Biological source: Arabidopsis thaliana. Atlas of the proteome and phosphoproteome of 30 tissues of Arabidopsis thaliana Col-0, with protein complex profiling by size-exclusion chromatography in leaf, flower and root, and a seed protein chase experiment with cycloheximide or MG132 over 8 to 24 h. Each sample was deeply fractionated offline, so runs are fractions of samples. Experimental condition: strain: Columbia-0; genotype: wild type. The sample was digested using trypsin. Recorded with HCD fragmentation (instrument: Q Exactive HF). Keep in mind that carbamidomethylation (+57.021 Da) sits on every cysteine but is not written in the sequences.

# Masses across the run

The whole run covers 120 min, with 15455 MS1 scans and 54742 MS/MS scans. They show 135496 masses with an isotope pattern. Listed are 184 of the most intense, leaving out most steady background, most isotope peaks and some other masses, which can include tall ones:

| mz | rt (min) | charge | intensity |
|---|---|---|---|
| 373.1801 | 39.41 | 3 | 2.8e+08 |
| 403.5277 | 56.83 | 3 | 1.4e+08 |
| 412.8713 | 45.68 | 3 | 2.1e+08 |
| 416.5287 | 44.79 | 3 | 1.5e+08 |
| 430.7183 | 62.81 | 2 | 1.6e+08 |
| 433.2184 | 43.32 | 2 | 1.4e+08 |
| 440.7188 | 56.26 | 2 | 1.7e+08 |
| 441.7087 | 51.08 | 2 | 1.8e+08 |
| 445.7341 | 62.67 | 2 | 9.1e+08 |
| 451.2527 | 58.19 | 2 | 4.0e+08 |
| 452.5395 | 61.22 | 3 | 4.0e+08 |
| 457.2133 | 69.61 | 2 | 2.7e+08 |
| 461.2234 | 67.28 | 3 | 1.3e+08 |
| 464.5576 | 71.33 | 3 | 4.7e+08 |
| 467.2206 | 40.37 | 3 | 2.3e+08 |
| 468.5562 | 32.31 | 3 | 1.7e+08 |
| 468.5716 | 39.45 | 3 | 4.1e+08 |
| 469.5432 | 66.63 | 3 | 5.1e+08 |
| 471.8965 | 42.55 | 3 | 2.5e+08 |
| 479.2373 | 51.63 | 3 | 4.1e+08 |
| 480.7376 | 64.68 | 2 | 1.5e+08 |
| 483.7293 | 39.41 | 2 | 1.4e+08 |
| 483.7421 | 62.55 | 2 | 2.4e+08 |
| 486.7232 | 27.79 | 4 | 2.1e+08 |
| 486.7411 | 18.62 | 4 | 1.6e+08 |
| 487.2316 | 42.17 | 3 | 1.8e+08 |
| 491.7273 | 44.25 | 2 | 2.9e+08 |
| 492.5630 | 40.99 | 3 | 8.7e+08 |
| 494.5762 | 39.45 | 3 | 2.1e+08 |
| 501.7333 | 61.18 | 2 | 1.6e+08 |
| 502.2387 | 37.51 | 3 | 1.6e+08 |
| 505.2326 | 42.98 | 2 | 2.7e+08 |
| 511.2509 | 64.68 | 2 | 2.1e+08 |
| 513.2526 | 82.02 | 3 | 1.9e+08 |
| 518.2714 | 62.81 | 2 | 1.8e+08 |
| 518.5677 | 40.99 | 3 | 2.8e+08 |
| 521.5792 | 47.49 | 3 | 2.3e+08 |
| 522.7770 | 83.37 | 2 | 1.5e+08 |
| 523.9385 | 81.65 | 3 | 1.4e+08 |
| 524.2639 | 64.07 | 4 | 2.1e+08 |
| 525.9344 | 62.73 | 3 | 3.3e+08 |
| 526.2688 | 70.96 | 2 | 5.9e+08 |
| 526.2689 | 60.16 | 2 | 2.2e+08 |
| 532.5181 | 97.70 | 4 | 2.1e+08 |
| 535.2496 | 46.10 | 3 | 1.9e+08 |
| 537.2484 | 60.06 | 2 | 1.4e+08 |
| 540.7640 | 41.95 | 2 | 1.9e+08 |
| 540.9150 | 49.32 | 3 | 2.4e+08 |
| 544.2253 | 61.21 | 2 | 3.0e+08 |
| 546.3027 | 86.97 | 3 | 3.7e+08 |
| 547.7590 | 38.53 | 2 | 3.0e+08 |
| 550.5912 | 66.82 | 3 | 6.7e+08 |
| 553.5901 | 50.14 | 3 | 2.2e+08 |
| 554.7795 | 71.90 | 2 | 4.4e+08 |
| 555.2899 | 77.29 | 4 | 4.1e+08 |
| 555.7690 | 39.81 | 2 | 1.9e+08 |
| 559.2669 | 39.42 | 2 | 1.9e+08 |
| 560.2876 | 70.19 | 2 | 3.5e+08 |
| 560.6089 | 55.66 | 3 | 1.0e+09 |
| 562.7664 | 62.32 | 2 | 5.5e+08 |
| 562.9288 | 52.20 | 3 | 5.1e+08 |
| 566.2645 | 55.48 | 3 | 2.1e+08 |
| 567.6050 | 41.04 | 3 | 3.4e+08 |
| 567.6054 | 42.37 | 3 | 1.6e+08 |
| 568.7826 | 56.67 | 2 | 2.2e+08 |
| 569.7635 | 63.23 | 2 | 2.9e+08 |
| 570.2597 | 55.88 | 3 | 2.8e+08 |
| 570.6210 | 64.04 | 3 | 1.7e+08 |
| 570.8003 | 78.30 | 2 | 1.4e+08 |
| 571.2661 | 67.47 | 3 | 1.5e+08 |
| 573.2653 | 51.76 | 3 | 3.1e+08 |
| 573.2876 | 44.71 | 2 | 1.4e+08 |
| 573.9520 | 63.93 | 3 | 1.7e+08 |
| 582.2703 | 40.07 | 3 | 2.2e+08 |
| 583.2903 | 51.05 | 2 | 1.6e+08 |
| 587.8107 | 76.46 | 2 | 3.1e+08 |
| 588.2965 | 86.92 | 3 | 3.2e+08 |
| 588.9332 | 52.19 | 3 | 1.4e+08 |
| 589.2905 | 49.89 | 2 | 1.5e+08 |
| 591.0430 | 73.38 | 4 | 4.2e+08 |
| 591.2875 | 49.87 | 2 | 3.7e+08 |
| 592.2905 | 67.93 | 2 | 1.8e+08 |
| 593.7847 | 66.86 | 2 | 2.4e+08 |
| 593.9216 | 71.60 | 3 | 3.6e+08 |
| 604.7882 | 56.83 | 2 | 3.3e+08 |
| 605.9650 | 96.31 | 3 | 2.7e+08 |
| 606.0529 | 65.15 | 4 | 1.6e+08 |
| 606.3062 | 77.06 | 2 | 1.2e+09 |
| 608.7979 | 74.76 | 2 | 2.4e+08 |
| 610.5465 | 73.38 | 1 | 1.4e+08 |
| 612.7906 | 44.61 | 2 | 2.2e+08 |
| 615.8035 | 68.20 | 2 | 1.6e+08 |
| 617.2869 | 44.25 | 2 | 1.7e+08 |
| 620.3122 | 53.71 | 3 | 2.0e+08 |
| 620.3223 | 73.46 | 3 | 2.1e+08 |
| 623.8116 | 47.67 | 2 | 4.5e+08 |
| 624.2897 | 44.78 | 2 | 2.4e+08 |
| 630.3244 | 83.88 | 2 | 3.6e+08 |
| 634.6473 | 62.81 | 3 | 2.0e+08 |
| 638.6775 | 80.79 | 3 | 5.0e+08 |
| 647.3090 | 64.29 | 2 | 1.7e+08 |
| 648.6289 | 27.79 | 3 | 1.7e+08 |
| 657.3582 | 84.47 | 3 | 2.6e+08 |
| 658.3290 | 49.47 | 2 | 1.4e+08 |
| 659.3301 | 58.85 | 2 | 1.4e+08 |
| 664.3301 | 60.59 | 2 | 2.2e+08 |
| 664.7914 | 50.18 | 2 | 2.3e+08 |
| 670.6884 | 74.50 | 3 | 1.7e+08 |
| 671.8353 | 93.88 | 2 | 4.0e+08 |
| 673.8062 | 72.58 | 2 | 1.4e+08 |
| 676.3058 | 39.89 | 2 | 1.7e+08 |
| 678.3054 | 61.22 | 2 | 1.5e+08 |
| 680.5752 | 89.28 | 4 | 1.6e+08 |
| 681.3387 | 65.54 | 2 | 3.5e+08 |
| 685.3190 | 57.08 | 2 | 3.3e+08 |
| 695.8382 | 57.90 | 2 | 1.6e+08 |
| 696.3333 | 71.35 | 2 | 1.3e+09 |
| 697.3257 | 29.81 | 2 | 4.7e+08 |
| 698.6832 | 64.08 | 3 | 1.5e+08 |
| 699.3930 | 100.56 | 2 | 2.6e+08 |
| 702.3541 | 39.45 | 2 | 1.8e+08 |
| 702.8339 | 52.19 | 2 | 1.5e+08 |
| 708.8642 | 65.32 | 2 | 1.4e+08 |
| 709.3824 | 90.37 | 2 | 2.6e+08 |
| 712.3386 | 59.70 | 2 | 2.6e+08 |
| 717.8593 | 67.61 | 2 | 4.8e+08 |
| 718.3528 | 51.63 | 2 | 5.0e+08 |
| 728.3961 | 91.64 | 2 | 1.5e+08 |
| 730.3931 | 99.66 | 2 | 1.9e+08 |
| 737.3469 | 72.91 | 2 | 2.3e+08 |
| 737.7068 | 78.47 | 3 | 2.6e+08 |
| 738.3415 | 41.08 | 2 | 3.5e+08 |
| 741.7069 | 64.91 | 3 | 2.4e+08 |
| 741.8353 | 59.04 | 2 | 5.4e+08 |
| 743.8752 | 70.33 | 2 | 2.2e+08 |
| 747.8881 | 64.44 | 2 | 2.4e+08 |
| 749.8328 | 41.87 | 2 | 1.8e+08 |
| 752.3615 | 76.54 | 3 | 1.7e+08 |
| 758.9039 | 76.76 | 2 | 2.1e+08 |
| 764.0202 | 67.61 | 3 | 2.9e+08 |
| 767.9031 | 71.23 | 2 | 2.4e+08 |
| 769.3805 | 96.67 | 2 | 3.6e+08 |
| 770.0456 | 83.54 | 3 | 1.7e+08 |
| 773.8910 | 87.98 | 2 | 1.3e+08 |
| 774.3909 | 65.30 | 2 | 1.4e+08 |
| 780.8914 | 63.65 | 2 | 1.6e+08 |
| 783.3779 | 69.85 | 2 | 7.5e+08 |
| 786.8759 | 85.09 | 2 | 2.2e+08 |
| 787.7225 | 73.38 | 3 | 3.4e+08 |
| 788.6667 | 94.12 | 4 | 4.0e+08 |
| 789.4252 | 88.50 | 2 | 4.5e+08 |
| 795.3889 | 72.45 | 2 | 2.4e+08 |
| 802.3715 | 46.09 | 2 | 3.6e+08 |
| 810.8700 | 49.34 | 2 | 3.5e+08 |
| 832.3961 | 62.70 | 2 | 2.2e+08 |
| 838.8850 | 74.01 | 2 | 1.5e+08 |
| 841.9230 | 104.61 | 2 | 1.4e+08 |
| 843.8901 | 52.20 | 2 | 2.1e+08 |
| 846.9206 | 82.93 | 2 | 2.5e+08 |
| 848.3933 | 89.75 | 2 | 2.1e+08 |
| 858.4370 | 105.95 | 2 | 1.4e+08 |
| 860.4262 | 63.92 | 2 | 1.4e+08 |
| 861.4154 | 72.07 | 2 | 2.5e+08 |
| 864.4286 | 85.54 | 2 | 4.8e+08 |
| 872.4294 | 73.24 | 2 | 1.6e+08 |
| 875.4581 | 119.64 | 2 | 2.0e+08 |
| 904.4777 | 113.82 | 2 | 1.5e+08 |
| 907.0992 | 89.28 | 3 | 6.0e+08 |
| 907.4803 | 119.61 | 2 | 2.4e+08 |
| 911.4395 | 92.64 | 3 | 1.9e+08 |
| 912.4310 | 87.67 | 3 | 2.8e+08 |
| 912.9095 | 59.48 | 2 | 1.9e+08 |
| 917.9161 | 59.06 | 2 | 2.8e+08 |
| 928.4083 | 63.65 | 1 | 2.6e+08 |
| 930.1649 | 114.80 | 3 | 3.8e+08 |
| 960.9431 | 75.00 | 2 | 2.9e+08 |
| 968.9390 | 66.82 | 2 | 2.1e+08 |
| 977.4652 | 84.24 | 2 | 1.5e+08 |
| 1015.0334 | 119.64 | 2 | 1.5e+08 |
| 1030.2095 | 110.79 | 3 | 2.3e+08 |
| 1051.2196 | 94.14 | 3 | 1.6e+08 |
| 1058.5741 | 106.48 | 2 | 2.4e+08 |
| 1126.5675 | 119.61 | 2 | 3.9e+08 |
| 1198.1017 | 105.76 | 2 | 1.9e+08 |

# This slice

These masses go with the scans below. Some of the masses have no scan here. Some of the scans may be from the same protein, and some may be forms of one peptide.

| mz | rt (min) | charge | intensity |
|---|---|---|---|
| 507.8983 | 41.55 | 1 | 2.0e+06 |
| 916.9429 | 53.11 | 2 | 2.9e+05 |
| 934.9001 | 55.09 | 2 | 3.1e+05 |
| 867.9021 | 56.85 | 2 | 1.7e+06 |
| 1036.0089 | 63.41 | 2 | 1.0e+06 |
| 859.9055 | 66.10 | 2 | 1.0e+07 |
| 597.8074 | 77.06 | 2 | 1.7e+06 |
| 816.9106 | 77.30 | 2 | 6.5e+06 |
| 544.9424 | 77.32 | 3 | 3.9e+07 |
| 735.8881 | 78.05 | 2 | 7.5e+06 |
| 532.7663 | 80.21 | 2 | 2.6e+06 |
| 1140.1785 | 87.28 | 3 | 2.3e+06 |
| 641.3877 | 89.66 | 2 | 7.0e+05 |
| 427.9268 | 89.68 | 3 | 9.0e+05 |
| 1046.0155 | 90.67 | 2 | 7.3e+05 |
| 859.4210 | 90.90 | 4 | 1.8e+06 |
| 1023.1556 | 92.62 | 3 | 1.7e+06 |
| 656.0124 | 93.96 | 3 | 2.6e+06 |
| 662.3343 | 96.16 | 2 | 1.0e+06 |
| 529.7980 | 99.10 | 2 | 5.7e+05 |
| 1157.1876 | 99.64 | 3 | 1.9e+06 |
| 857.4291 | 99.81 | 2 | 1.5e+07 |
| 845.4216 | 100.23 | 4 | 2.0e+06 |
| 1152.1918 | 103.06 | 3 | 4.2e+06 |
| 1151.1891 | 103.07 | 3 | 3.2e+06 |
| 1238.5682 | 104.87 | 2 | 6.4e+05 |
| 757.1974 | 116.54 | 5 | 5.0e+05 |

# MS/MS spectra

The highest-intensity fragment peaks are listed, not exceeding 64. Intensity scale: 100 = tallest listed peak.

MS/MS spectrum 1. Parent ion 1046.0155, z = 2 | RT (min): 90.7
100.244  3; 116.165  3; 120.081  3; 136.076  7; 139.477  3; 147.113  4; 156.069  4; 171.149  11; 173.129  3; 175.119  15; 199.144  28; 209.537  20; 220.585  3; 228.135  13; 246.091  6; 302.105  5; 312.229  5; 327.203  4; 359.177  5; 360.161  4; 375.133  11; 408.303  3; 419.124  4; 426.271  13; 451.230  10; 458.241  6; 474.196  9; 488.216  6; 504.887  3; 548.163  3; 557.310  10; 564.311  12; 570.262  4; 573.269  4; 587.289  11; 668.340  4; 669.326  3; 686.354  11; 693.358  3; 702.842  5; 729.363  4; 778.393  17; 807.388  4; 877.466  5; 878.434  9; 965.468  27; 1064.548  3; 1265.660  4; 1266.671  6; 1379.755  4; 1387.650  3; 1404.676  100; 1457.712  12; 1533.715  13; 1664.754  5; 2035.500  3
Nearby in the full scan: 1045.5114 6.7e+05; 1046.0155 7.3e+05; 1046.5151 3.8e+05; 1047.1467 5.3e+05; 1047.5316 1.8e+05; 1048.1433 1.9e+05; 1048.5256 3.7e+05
Matched peaks:
- 120.081: imm. F
- 171.149: a2
- 175.119: y1
- 199.144: b2
- 228.135: internal LN
- 246.091: internal NM
- 312.229: b3
- 327.203: internal VLN
- 359.177: internal LNM
- 375.133: internal NME
- 426.271: b4
- 451.230: y3
- 458.241: internal VLNM
- 488.216: internal LNME
- 557.310: b5
- 564.311: y4
- 668.340: b6-H2O
- 669.326: b6-NH3
- 686.354: b6
- 693.358: y5
- 702.842: y12++
- 878.434: y7
- 965.468: y8
- 1064.548: y9
- 1387.650: y12-NH3
- 1404.676: y12
- 1533.715: y13
- 1664.754: y14
ID: VVLNMEPENVSANEIFER selected as M+1 (0.99)
Protein: Protein PHOX1 (PHOX1, F4IRM4)

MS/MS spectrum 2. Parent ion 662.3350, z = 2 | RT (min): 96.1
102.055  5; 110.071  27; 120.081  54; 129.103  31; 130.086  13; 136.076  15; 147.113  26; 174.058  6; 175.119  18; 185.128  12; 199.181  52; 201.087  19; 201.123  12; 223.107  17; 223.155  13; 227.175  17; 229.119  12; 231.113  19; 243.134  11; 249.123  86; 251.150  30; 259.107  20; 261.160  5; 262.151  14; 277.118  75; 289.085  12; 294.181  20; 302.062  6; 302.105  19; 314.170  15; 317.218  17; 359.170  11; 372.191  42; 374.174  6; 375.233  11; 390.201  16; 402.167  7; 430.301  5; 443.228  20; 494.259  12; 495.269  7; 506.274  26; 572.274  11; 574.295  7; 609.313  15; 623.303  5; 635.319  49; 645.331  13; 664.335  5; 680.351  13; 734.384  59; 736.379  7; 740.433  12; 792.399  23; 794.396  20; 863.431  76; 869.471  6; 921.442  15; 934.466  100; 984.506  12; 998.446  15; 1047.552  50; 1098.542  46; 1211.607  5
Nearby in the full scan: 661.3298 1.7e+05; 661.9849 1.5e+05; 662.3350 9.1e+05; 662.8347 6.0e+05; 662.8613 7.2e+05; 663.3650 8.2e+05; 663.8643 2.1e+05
Matched peaks:
- 102.055: a1
- 120.081: imm. F
- 175.119: y1
- 185.128: internal LA
- 201.087: internal AE
- 201.123: internal LS
- 229.119: internal EV
- 249.123: a2
- 259.107: b2-H2O
- 261.160: internal FL
- 262.151: y2
- 277.118: b2
- 314.170: internal LAE
- 372.191: b3-H2O
- 374.174: internal EML
- 375.233: y3
- 390.201: b3
- 443.228: b4-H2O
- 506.274: y4
- 572.274: b5-H2O
- 635.319: y5
- 734.384: y6
- 863.431: y7
- 934.466: y8
- 1047.552: y9
ID: EFLAEVEMLSR (0.80) or EFIAEVEMLSR (0.20)
Protein: Protein kinase superfamily protein (At5g56890, F4K946)

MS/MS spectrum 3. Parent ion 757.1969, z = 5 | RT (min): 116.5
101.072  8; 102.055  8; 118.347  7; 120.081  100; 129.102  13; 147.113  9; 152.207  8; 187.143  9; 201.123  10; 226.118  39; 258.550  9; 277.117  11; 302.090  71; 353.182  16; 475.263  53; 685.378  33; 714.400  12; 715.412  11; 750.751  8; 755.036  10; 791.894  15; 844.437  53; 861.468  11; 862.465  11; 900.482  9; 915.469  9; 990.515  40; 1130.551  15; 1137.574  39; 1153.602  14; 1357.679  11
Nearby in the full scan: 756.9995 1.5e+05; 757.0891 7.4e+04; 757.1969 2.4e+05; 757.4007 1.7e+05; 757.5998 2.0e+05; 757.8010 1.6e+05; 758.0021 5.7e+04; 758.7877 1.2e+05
Matched peaks: none made
ID: unknown

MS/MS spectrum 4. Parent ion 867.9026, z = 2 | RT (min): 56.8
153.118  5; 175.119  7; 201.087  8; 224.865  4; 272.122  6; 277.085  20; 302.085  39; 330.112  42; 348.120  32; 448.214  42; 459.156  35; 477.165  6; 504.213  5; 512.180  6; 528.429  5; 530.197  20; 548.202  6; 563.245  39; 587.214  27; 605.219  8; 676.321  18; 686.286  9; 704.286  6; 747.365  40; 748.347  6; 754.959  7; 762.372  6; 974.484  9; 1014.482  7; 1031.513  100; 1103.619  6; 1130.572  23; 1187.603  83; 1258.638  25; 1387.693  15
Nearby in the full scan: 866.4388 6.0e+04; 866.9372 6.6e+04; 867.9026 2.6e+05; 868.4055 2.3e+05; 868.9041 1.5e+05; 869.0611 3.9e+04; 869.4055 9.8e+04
Matched peaks:
- 175.119: y1
- 201.087: b2
- 277.085: internal M(+15.99)E
- 330.112: b3-H2O
- 348.120: b3
- 448.214: y4
- 459.156: b4-H2O
- 477.165: b4
- 530.197: b5-H2O
- 548.202: b5
- 563.245: y5
- 587.214: b6-H2O
- 605.219: b6
- 676.321: y6
- 686.286: b7-H2O
- 704.286: b7
- 747.365: y7
- 974.484: y9
- 1014.482: y10-NH3
- 1031.513: y10
- 1130.572: y11
- 1187.603: y12
- 1258.638: y13
- 1387.693: y14
ID: EAM(+15.99)EAGVGNIAIDGSER (0.99)
Protein: non-specific serine/threonine protein kinase (At5g22840, A0A178UED3)

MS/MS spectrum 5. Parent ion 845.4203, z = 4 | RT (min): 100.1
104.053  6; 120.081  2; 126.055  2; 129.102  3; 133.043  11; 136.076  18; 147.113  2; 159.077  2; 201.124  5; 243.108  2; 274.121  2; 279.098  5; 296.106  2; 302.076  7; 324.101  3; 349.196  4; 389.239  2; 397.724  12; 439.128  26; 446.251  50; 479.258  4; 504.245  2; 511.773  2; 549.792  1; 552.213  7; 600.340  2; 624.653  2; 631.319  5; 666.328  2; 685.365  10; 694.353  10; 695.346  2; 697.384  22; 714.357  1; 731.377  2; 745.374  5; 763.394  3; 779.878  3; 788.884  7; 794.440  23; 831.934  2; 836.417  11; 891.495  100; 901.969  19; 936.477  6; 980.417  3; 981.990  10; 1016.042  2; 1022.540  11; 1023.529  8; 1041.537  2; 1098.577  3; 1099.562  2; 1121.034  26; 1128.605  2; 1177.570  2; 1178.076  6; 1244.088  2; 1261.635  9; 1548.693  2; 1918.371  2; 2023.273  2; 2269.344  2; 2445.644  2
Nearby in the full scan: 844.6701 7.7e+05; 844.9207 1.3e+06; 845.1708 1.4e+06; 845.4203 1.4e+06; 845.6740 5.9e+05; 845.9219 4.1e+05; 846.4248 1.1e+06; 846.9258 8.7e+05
Matched peaks:
- 104.053: imm. M
- 129.102: y1-H2O
- 133.043: imm. C(cam)
- 136.076: imm. Y
- 147.113: y1
- 201.124: internal SL
- 274.121: internal LC
- 279.098: internal YD
- 296.106: internal CY-CO
- 324.101: internal CY
- 349.196: y6++
- 397.724: y7++
- 439.128: internal CYD
- 446.251: y8++
- 479.258: b4
- 511.773: y9++
- 549.792: b11++
- 552.213: internal LCYD
- 600.340: y5
- 631.319: b12++
- 694.353: b7
- 697.384: y6
- 745.374: b14++
- 779.878: b15-H2O++
- 788.884: b15++
- 794.440: y7
- 836.417: b16-H2O++
- 891.495: y8
- 901.969: b17++
- 981.990: b18++
- 1022.540: y9
- 1098.577: b11
- 1121.034: b20++
- 1177.570: b21++
- 1178.076: b21++ M+1
- 1261.635: b12
ID: LVEHSGAPGHIYPMSLLCYDIMPPPPQVEK selected as M+3 (0.99)
Protein: Glycerol-3-phosphate acyltransferase, chloroplastic (ATS1, Q43307)

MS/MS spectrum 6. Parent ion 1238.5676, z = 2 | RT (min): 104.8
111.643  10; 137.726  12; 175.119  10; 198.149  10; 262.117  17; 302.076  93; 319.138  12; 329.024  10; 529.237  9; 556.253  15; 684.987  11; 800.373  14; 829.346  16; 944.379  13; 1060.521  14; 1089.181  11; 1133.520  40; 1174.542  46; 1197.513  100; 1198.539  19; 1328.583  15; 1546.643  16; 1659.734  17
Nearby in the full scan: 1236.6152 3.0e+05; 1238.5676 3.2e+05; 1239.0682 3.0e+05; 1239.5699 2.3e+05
Matched peaks:
- 175.119: y1
- 262.117: b2
- 319.138: b3
- 529.237: b6-NH3
- 556.253: y4
- 829.346: y7
- 944.379: y8
- 1060.521: b11-NH3
- 1133.520: y11-CH4SO
- 1197.513: y11
- 1328.583: y12
- 1546.643: y14
- 1659.734: y15
ID: NFGVGADGVIFAMPGVN(+0.98)GTDYAM(+15.99)R (0.90)
Protein: Diaminopimelate epimerase, chloroplastic (DAPF, Q9LFG2)

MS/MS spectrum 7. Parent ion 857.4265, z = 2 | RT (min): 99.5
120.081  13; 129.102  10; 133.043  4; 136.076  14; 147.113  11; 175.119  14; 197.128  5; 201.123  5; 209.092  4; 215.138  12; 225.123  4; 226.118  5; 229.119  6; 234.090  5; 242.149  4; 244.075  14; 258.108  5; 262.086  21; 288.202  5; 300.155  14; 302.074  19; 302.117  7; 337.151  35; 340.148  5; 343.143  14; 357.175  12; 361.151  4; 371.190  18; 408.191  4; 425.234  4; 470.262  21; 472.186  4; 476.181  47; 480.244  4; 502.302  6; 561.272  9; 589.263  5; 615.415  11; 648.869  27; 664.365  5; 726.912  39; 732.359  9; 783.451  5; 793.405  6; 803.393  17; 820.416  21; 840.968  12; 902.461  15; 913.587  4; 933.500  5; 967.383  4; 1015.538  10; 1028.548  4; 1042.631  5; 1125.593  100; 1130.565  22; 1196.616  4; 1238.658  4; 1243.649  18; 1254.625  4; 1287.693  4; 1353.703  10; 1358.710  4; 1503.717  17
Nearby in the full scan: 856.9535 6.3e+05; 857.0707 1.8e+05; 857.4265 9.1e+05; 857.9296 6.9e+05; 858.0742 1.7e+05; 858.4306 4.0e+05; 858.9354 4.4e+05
Matched peaks:
- 129.102: y1-H2O
- 133.043: a1
- 147.113: y1
- 234.090: a2
- 244.075: b2-H2O
- 262.086: b2
- 343.143: b3-H2O
- 361.151: b3
- 476.181: b4
- 561.272: a5
- 589.263: b5
- 1028.548: y9
- 1125.593: y10
- 1238.658: y11
- 1353.703: y12
ID: CTVDLPGGPLEIEWK (0.90)
Protein: Diaminopimelate epimerase, chloroplastic (DAPF, Q9LFG2)
Apparently also in the isolation window: LDAAVLDLVADDGQGIK (2+), giving b2 229.119, b3 300.155, b4 371.190, b5 470.262, y5 502.302, y8 803.393, y9 902.461, y10 1015.538, y11 1130.565, y12 1243.649

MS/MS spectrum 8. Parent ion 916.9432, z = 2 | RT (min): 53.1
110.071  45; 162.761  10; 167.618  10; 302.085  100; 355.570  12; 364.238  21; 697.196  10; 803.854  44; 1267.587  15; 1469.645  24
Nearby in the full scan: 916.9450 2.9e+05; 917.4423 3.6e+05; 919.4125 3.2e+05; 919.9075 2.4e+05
Matched peaks:
- 110.071: imm. H
- 364.238: b3
- 803.854: y14++
- 1267.587: y11
- 1469.645: y13
ID: LLHSDTGDYSQVDLNR (0.60)
Protein: Glutamyl-tRNA(Gln) amidotransferase subunit B, chloroplastic/mitochondrial (GATB, Q9FV81), if the peptide is right

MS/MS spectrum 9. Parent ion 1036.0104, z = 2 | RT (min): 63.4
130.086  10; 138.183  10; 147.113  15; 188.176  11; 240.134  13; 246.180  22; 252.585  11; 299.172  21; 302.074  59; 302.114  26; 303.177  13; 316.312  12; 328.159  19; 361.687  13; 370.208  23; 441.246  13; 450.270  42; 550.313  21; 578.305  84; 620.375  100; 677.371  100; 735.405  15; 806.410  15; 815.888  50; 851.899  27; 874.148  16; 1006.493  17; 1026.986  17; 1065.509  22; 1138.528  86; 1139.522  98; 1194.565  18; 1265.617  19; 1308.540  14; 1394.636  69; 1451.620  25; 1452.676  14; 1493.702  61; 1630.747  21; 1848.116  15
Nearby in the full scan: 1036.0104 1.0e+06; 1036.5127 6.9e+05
Matched peaks:
- 130.086: y1-NH3
- 147.113: y1
- 246.180: y2
- 299.172: b3
- 370.208: b4
- 441.246: b5
- 450.270: y4
- 578.305: b6
- 620.375: y6
- 677.371: b7
- 735.405: y7
- 806.410: b8
- 815.888: y15++
- 1006.493: b10
- 1026.986: precursor-H2O++
- 1065.509: y10
- 1194.565: y11
- 1265.617: y12
- 1394.636: y13
- 1451.620: b14
- 1493.702: y14
- 1630.747: y15
ID: AINAAHVEAESNEN(+0.98)GIGFVK (0.99)
Protein: ATP-dependent 6-phosphofructokinase 7 (PFK7, Q9C5J7)

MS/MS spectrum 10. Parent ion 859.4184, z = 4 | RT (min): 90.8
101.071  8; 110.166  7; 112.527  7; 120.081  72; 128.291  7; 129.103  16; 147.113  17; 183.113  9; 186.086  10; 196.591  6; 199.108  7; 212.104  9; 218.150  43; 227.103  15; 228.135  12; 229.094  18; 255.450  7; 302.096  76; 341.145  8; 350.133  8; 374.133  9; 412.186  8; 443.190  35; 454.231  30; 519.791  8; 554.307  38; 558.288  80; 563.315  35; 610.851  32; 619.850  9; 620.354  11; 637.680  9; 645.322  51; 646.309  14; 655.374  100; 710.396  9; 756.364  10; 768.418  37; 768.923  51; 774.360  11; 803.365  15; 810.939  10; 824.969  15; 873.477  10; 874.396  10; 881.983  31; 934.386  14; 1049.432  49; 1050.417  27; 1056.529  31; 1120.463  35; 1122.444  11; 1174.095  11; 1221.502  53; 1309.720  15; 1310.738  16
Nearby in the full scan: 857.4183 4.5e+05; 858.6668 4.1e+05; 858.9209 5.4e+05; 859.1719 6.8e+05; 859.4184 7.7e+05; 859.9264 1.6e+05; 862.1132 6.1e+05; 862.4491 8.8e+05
Matched peaks:
- 120.081: imm. F
- 129.103: y1-H2O
- 147.113: y1
- 199.108: internal PE-CO
- 212.104: internal PN
- 218.150: y2
- 227.103: internal PE
- 228.135: internal IN
- 341.145: internal PNE
- 350.133: internal FSD
- 454.231: internal PEIN
- 519.791: b10++
- 554.307: b11-H2O++
- 558.288: y5
- 563.315: b11++
- 610.851: b12-H2O++
- 619.850: b12++
- 620.354: b12++ M+1
- 645.322: y6
- 655.374: b13++
- 710.396: b6
- 756.364: y7-H2O
- 768.418: b15++
- 768.923: b15++ M+1
- 774.360: y7
- 824.969: b16++
- 873.477: b17-NH3++
- 881.983: b17++
- 934.386: y8
- 1049.432: y9
- 1056.529: b20++
- 1120.463: y10
- 1221.502: y11
- 1309.720: b13
ID: RLVGFHGTGLSIAPEINFSDVTADCESPNEAK selected as M+3 (0.98)
Protein: Glycerol-3-phosphate acyltransferase, chloroplastic (ATS1, Q43307)

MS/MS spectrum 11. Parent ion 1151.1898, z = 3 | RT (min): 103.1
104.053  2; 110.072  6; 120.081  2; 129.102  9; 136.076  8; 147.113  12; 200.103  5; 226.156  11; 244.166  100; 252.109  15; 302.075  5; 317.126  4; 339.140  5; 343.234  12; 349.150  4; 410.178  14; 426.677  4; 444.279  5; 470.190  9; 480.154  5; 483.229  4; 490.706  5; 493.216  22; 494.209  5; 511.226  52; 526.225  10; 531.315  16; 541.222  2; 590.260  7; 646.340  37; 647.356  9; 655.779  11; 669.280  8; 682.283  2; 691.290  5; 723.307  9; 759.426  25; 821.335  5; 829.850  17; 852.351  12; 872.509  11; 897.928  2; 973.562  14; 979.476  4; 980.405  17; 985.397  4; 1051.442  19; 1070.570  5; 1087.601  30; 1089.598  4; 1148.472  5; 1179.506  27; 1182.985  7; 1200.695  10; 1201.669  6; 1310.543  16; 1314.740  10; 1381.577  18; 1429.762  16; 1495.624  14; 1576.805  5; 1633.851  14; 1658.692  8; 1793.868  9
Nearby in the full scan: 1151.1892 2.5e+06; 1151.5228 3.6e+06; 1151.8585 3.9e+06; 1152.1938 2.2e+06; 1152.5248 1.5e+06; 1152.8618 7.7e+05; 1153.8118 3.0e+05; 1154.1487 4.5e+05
Matched peaks:
- 104.053: imm. M
- 110.072: imm. H
- 120.081: imm. F
- 129.102: y1-H2O
- 136.076: imm. Y
- 147.113: y1
- 200.103: internal QA
- 226.156: y2-H2O
- 244.166: y2
- 252.109: b2
- 317.126: internal MAN
- 339.140: b3
- 343.234: y3
- 349.150: internal ANY
- 410.178: b4
- 426.677: b8++
- 444.279: y4
- 470.190: internal PDEQ
- 480.154: internal CGFD
- 483.229: a5
- 490.706: b9++
- 493.216: b5-H2O
- 511.226: b5
- 526.225: b10++
- 531.315: y5
- 541.222: internal PDEQA
- 590.260: b11++
- 646.340: y6
- 655.779: b12++
- 669.280: internal PDEQAQ
- 682.283: b13-H2O++
- 691.290: b13++
- 723.307: b7
- 759.426: y7
- 821.335: b15-NH3++
- 829.850: b15++
- 852.351: b8
- 872.509: y8
- 973.562: y9
- 980.405: b9
- 1051.442: b10
- 1070.570: y10-NH3
- 1087.601: y10
- 1179.506: b11
- 1182.985: b21++
- 1200.695: y11
- 1310.543: b12
- 1314.740: y12
- 1381.577: b13
- 1429.762: y13
- 1495.624: b14
- 1576.805: y14
- 1633.851: y15
- 1658.692: b15
- 1793.868: y16
ID: HNSATPDEQAQMANYCGFDNLNTLIDSTVPK (0.99)
Protein: Glycine dehydrogenase (decarboxylating) 2, mitochondrial (GLDP2, O80988)

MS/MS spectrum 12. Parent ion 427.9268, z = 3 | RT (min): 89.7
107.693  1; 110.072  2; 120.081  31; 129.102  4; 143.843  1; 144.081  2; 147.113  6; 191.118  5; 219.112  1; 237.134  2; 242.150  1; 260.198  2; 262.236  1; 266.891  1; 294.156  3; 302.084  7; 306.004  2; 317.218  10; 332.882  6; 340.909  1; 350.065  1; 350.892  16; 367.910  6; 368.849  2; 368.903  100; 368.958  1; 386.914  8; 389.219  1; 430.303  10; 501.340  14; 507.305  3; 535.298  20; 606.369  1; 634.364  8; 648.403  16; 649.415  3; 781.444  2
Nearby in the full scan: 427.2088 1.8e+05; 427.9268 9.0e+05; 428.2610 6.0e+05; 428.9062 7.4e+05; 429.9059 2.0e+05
Matched peaks:
- 110.072: imm. H
- 120.081: imm. F
- 129.102: y1-H2O
- 147.113: y1
- 191.118: internal FA-CO
- 219.112: internal FA
- 237.134: b2
- 242.150: internal GLA
- 260.198: y2
- 294.156: b3
- 317.218: y3
- 389.219: internal FALG
- 430.303: y4
- 501.340: y5
- 507.305: a6
- 535.298: b6
- 606.369: a7
- 634.364: b7
- 648.403: y6
ID: VHGLAGVFALGLK (0.99)
Protein: Glycine dehydrogenase (decarboxylating) 2, mitochondrial (GLDP2, O80988)

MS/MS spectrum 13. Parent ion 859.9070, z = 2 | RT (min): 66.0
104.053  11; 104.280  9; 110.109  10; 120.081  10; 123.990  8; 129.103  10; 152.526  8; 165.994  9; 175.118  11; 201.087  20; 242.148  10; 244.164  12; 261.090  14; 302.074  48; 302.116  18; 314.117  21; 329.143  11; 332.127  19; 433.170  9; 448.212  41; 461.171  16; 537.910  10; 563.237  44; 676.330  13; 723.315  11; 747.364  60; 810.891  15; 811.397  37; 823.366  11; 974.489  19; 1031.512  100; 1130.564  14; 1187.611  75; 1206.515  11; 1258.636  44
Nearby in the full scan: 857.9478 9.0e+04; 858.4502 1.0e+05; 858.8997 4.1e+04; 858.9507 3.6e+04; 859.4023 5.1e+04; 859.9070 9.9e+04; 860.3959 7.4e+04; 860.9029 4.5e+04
Against scan 4, this peptide measures about 15.99 Da lighter. Recurring here: scan 4's y5, y6, y7, y9, y10, y11, y12 and y13. Moved by the same mass: scan 4's b3 to 332.127, b4 to 461.171.
Matched peaks:
- 104.053: imm. M
- 175.118: y1
- 201.087: b2
- 261.090: internal ME
- 314.117: b3-H2O
- 332.127: b3
- 448.212: y4
- 461.171: b4
- 563.237: y5
- 676.330: y6
- 747.364: y7
- 974.489: y9
- 1031.512: y10
- 1130.564: y11
- 1187.611: y12
- 1258.636: y13
ID: EAMEAGVGNIAIDGSER (0.99)
Protein: non-specific serine/threonine protein kinase (At5g22840, A0A178UED3)

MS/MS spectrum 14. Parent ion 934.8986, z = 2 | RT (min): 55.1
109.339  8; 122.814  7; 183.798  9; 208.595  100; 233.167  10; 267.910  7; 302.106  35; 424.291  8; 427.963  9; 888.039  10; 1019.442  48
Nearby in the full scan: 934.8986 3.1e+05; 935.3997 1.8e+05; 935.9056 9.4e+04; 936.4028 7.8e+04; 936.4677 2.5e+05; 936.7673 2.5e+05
Matched peaks:
- 233.167: a2
- 1019.442: y9
ID: IFNSDGSEPEMCGNGVR (0.60)
Protein: Diaminopimelate epimerase, chloroplastic (DAPF, Q9LFG2), if the peptide is right

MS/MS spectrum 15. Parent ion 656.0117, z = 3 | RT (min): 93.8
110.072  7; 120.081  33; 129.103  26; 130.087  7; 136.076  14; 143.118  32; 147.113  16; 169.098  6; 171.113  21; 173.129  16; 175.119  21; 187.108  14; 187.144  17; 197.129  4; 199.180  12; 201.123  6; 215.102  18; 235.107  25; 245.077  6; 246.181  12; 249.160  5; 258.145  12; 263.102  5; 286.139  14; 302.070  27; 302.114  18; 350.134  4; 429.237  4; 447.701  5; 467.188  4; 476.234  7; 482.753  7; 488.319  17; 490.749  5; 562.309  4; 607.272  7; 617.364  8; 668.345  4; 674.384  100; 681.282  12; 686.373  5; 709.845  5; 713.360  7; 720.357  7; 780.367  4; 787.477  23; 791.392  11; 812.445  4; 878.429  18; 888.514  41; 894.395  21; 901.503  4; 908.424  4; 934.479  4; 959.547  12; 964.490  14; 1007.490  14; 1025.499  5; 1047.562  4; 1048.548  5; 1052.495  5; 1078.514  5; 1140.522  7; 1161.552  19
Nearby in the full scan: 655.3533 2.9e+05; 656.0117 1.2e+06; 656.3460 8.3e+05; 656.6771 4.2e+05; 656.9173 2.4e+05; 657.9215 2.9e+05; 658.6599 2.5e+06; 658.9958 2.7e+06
Matched peaks:
- 110.072: imm. H
- 143.118: internal LG-CO
- 171.113: internal LG
- 175.119: y1
- 187.108: a2
- 215.102: b2
- 447.701: b8++
- 467.188: internal DDVH
- 488.319: y4
- 617.364: y5
- 674.384: y6
- 681.282: b6
- 787.477: y7
- 888.514: y8
- 894.395: b8
- 959.547: y9
- 1007.490: b9
- 1078.514: b10
- 1161.552: b11-H2O
ID: VDDDVHVNIATLGETLVR (0.99)
Protein: hypothetical protein (AT9943_LOCUS375, A0A7G2DUE2) (or a close relative)

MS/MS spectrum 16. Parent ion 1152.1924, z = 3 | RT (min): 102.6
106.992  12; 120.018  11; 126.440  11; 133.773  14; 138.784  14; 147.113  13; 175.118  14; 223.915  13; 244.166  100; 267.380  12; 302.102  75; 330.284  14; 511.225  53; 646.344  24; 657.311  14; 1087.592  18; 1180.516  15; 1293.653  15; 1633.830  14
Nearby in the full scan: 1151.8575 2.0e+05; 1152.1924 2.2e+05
Matched peaks:
- 147.113: y1
- 244.166: y2
- 511.225: b5
- 646.344: y6
- 1087.592: y10
- 1633.830: y15
ID: HNSATPDEQAQMANYCGFDNLNTLIDSTVPK selected as M+3 (0.55)
Protein: Glycine dehydrogenase (decarboxylating) 2, mitochondrial (GLDP2, O80988), if the peptide is right

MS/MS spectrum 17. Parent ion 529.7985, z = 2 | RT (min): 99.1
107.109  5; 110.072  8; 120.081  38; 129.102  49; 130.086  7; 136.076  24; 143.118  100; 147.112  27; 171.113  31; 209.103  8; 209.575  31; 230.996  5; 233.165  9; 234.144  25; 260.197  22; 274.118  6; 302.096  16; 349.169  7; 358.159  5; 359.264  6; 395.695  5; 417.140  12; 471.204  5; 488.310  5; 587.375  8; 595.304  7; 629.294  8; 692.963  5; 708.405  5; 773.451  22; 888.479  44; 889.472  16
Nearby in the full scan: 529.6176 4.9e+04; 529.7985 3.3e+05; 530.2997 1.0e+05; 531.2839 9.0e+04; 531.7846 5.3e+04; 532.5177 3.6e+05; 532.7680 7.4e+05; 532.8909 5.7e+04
Matched peaks:
- 129.102: y1-H2O
- 130.086: y1-NH3
- 143.118: a2
- 147.112: y1
- 171.113: b2
- 260.197: y2
- 359.264: y3
- 417.140: internal DWD
- 587.375: y5
- 773.451: y6
- 888.479: y7
ID: GLDWDLVLK (0.99)
Protein: non-specific serine/threonine protein kinase (AN1_LOCUS17904, A0A654FNN0)

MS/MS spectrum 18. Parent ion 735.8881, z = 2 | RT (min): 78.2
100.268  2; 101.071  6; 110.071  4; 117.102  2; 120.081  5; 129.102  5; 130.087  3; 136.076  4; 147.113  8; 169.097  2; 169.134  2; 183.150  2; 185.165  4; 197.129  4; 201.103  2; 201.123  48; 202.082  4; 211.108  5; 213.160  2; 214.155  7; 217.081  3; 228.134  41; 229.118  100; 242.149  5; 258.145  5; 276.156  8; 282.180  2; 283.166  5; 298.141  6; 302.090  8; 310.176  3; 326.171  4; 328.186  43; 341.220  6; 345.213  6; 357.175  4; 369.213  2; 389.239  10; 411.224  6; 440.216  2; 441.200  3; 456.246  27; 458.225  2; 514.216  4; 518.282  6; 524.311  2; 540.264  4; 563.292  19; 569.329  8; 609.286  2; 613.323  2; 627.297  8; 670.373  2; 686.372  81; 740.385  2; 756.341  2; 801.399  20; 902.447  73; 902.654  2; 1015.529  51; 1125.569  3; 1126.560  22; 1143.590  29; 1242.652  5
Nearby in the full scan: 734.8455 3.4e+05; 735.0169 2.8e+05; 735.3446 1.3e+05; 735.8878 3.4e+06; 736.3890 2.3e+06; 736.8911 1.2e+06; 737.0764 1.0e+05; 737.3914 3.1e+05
Matched peaks:
- 101.071: imm. Q
- 129.102: y1-H2O
- 130.087: y1-NH3
- 147.113: y1
- 169.097: internal PA
- 185.165: internal LV-CO
- 201.123: a2
- 211.108: b2-H2O
- 213.160: internal LV
- 214.155: internal QI-CO
- 217.081: internal TD
- 228.134: internal VQ
- 229.118: b2
- 242.149: internal QI
- 258.145: y2-H2O
- 276.156: y2
- 298.141: internal PAE
- 310.176: b3-H2O
- 328.186: b3
- 341.220: internal LVQ
- 389.239: y3
- 411.224: internal PAEI
- 456.246: b4
- 458.225: internal QITD
- 518.282: y4
- 540.264: internal PAEIE
- 563.292: y10-H2O++
- 569.329: b5
- 613.323: y11-NH3++
- 670.373: b6
- 686.372: y6
- 801.399: y7
- 902.447: y8
- 1015.529: y9
- 1125.569: y10-H2O
- 1126.560: y10-NH3
- 1143.590: y10
- 1242.652: y11
ID: DLVQITDPAEIEK (0.99)
Protein: Glutamyl-tRNA(Gln) amidotransferase subunit B, chloroplastic/mitochondrial (GATB, Q9FV81)

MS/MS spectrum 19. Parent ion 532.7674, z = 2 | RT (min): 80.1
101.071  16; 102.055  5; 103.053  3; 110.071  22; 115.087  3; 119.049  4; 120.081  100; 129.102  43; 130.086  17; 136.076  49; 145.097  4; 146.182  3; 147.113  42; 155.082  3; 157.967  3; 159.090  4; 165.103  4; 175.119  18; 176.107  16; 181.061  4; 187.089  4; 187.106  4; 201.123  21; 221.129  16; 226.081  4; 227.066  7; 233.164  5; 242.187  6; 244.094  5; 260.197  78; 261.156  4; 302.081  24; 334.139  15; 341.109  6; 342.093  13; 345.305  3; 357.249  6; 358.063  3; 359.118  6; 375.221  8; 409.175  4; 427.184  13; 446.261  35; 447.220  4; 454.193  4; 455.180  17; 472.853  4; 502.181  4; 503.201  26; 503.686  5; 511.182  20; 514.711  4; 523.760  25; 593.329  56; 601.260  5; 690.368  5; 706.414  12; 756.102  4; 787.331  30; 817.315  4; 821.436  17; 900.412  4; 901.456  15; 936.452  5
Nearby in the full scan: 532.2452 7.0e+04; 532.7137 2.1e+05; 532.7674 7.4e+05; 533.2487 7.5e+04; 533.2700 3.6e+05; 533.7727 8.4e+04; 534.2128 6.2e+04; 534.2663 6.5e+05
Matched peaks:
- 101.071: a1
- 120.081: imm. F
- 129.102: y1-H2O
- 130.086: y1-NH3
- 147.113: y1
- 226.081: b2-H2O
- 227.066: b2-NH3
- 242.187: y2-H2O
- 244.094: b2
- 260.197: y2
- 334.139: internal FAD
- 341.109: b3-H2O
- 342.093: b3-NH3
- 359.118: b3
- 375.221: y3
- 446.261: y4
- 447.220: internal DLFA
- 454.193: b4-H2O
- 455.180: b4-NH3
- 523.760: precursor-H2O++
- 593.329: y5
- 601.260: b5-H2O
- 706.414: y6
- 787.331: b7-H2O
- 821.436: y7
- 900.412: b8-H2O
- 936.452: y8
ID: QDDLFADLK (0.99)
Protein: Autophagy-related protein 11 (ATG11, Q9SUG7)

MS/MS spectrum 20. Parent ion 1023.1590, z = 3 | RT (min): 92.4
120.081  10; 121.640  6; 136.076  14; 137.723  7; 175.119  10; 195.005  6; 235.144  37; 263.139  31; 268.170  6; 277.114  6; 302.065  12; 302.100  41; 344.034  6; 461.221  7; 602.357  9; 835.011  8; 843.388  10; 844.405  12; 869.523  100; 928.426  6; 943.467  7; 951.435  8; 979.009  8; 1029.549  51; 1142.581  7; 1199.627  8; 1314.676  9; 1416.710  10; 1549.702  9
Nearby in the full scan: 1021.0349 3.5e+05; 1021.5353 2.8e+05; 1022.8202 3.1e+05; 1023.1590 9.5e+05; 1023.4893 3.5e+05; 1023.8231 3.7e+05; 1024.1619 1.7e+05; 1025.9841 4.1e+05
Matched peaks:
- 120.081: imm. F
- 136.076: imm. Y
- 175.119: y1
- 235.144: a2
- 263.139: b2
- 602.357: y5
- 869.523: y8
- 1029.549: y9
- 1416.710: y13
- 1549.702: b13
ID: VYFESDEVHACIVTCGGLCPGLNTVIR selected as M+1 (0.90)
Protein: ATP-dependent 6-phosphofructokinase 7 (PFK7, Q9C5J7) (or a close relative)

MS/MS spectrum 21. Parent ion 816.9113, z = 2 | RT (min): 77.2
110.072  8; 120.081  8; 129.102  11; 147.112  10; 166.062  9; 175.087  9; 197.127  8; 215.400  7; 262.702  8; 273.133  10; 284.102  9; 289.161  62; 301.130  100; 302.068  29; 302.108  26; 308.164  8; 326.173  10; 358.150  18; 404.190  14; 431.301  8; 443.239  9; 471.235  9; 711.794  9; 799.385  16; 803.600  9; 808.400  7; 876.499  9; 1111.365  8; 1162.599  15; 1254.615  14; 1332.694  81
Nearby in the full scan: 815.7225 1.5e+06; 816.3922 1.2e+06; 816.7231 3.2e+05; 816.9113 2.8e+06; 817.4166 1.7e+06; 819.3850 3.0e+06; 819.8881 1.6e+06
Matched peaks:
- 110.072: imm. H
- 120.081: imm. F
- 273.133: a2
- 289.161: y2
- 301.130: b2
- 358.150: b3
- 404.190: y3
- 443.239: a4
- 471.235: b4
- 808.400: precursor-NH3++
- 876.499: y7
- 1162.599: y10
- 1332.694: y12
ID: YHGLGNDFILVDNR (0.90)
Protein: Diaminopimelate epimerase, chloroplastic (DAPF, Q9LFG2)

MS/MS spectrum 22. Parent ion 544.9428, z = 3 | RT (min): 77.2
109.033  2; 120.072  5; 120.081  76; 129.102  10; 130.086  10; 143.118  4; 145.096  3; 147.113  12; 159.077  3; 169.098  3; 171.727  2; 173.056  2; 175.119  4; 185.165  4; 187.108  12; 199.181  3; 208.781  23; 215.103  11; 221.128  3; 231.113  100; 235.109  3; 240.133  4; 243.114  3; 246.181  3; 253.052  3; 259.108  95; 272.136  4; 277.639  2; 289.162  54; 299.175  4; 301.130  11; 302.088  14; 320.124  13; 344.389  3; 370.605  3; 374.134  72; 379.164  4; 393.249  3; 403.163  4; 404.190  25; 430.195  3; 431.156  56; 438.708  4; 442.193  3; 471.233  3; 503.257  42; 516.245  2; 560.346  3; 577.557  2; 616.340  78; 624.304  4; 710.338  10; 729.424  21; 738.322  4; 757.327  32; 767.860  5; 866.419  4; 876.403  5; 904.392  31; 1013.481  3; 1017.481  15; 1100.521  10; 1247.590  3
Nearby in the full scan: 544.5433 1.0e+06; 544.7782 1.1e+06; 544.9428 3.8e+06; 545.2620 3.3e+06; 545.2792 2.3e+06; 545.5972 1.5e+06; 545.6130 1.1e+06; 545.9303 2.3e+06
Same neutral mass as scan 21, in a different charge state and at about the same time. Recurring here: scan 21's b2, b4, y2 and y3.
Matched peaks:
- 120.081: imm. F
- 175.119: y1
- 187.108: internal VD-CO
- 215.103: internal VD
- 272.136: y2-NH3
- 289.162: y2
- 301.130: b2
- 379.164: b7++
- 404.190: y3
- 471.233: b4
- 503.257: y4
- 616.340: y5
- 729.424: y6
- 757.327: b7
- 876.403: a8
- 904.392: b8
- 1017.481: b9
ID: YHGLGNDFILVDNR (0.99)
Protein: Diaminopimelate epimerase, chloroplastic (DAPF, Q9LFG2)

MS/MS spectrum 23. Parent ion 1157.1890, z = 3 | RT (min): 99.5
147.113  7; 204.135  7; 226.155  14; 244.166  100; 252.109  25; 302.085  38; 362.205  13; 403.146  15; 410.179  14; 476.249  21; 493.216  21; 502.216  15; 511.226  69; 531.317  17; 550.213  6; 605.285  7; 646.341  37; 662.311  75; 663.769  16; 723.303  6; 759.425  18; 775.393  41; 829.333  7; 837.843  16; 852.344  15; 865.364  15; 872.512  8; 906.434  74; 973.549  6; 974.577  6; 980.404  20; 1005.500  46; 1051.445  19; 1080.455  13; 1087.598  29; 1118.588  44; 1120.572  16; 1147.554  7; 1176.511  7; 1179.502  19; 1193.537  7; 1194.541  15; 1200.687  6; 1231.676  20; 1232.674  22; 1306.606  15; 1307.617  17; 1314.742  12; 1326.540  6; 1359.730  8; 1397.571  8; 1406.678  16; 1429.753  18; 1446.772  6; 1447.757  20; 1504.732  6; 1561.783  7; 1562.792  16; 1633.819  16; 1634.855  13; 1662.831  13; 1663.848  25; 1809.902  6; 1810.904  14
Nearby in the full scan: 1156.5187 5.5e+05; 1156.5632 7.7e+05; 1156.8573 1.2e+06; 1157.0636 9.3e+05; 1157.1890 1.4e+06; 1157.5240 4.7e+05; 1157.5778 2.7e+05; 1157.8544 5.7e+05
Matched peaks:
- 147.113: y1
- 226.155: y2-H2O
- 244.166: y2
- 252.109: b2
- 410.179: b4
- 493.216: b5-H2O
- 511.226: b5
- 531.317: y5
- 646.341: y6
- 663.769: b12++
- 723.303: b7
- 759.425: y7
- 829.333: b15-NH3++
- 837.843: b15++
- 852.344: b8
- 872.512: y8
- 973.549: y9
- 980.404: b9
- 1051.445: b10
- 1087.598: y10
- 1179.502: b11
- 1200.687: y11
- 1314.742: y12
- 1326.540: b12
- 1397.571: b13
- 1429.753: y13
ID: HNSATPDEQAQM(+15.99)ANYCGFDNLNTLIDSTVPK selected as M+2 (0.98)
Protein: Glycine dehydrogenase (decarboxylating) 2, mitochondrial (GLDP2, O80988)

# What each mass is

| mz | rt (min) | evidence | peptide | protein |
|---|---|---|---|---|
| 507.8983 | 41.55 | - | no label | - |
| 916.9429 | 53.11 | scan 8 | LLHSDTGDYSQVDLNR (uncertain) | GATB, if the peptide is right |
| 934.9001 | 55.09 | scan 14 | IFNSDGSEPEMCGNGVR (uncertain) | DAPF, if the peptide is right |
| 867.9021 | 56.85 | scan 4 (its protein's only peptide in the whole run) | EAM(+15.99)EAGVGNIAIDGSER | non-specific serine/threonine protein kinase (A0A178UED3) (rests on one peptide) |
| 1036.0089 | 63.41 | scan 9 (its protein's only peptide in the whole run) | AINAAHVEAESNEN(+0.98)GIGFVK | PFK7 (rests on one peptide) |
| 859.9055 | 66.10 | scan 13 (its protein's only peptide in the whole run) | EAMEAGVGNIAIDGSER | non-specific serine/threonine protein kinase (A0A178UED3) (rests on one peptide) |
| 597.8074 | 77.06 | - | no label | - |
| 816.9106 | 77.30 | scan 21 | YHGLGNDFILVDNR | DAPF |
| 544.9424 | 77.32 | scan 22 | YHGLGNDFILVDNR | DAPF |
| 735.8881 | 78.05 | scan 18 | DLVQITDPAEIEK | GATB |
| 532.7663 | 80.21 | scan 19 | QDDLFADLK | ATG11 |
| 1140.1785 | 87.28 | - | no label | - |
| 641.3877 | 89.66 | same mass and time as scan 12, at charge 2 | VHGLAGVFALGLK | GLDP2 |
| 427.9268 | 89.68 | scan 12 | VHGLAGVFALGLK | GLDP2 |
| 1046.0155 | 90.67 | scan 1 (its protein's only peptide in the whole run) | VVLNMEPENVSANEIFER selected as M+1 | PHOX1 (rests on one peptide) |
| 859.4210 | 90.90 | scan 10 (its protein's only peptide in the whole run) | RLVGFHGTGLSIAPEINFSDVTADCESPNEAK selected as M+3 | ATS1 (rests on one peptide) |
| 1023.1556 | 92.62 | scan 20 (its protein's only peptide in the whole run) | VYFESDEVHACIVTCGGLCPGLNTVIR selected as M+1 | PFK7 (or a close relative) (rests on one peptide) |
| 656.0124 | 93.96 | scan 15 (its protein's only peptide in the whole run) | VDDDVHVNIATLGETLVR | hypothetical protein (A0A7G2DUE2) (or a close relative) (rests on one peptide) |
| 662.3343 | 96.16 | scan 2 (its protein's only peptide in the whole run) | EFLAEVEMLSR (I or L uncertain) | Protein kinase superfamily protein (F4K946) (rests on one peptide) |
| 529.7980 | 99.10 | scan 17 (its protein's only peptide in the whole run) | GLDWDLVLK | non-specific serine/threonine protein kinase (A0A654FNN0) (rests on one peptide) |
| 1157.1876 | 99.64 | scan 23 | HNSATPDEQAQM(+15.99)ANYCGFDNLNTLIDSTVPK selected as M+2 | GLDP2 |
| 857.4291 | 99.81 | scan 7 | CTVDLPGGPLEIEWK | DAPF |
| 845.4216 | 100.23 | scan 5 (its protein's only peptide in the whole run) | LVEHSGAPGHIYPMSLLCYDIMPPPPQVEK selected as M+3 | ATS1 (rests on one peptide) |
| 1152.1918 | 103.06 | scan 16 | HNSATPDEQAQMANYCGFDNLNTLIDSTVPK selected as M+3 (uncertain) | GLDP2, if the peptide is right |
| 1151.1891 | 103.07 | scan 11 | HNSATPDEQAQMANYCGFDNLNTLIDSTVPK | GLDP2 |
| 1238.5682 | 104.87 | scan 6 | NFGVGADGVIFAMPGVN(+0.98)GTDYAM(+15.99)R | DAPF |
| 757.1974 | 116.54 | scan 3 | no label | - |

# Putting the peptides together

- Scans 5 and 10: 2 peptides of Glycerol-3-phosphate acyltransferase, chloroplastic (ATS1, Q43307). These scans cover residues 351-380 and 386-417 of its 459 residues.
- Scans 6, 7, 21 and 22: 3 peptides of Diaminopimelate epimerase, chloroplastic (DAPF, Q9LFG2). These scans cover residues 83-96, 115-138 and 326-340 of its 362 residues. Scan 14 may belong here too.
- Scans 9 and 20: 2 peptides of ATP-dependent 6-phosphofructokinase 7 (PFK7, Q9C5J7). These scans cover residues 85-111 and 242-261 of its 485 residues. 1 of the peptides could also come from a close relative.
- Scans 11, 12 and 23: 2 peptides of Glycine dehydrogenase (decarboxylating) 2, mitochondrial (GLDP2, O80988). These scans cover residues 88-118 and 437-449 of its 1044 residues. Scan 16 may belong here too.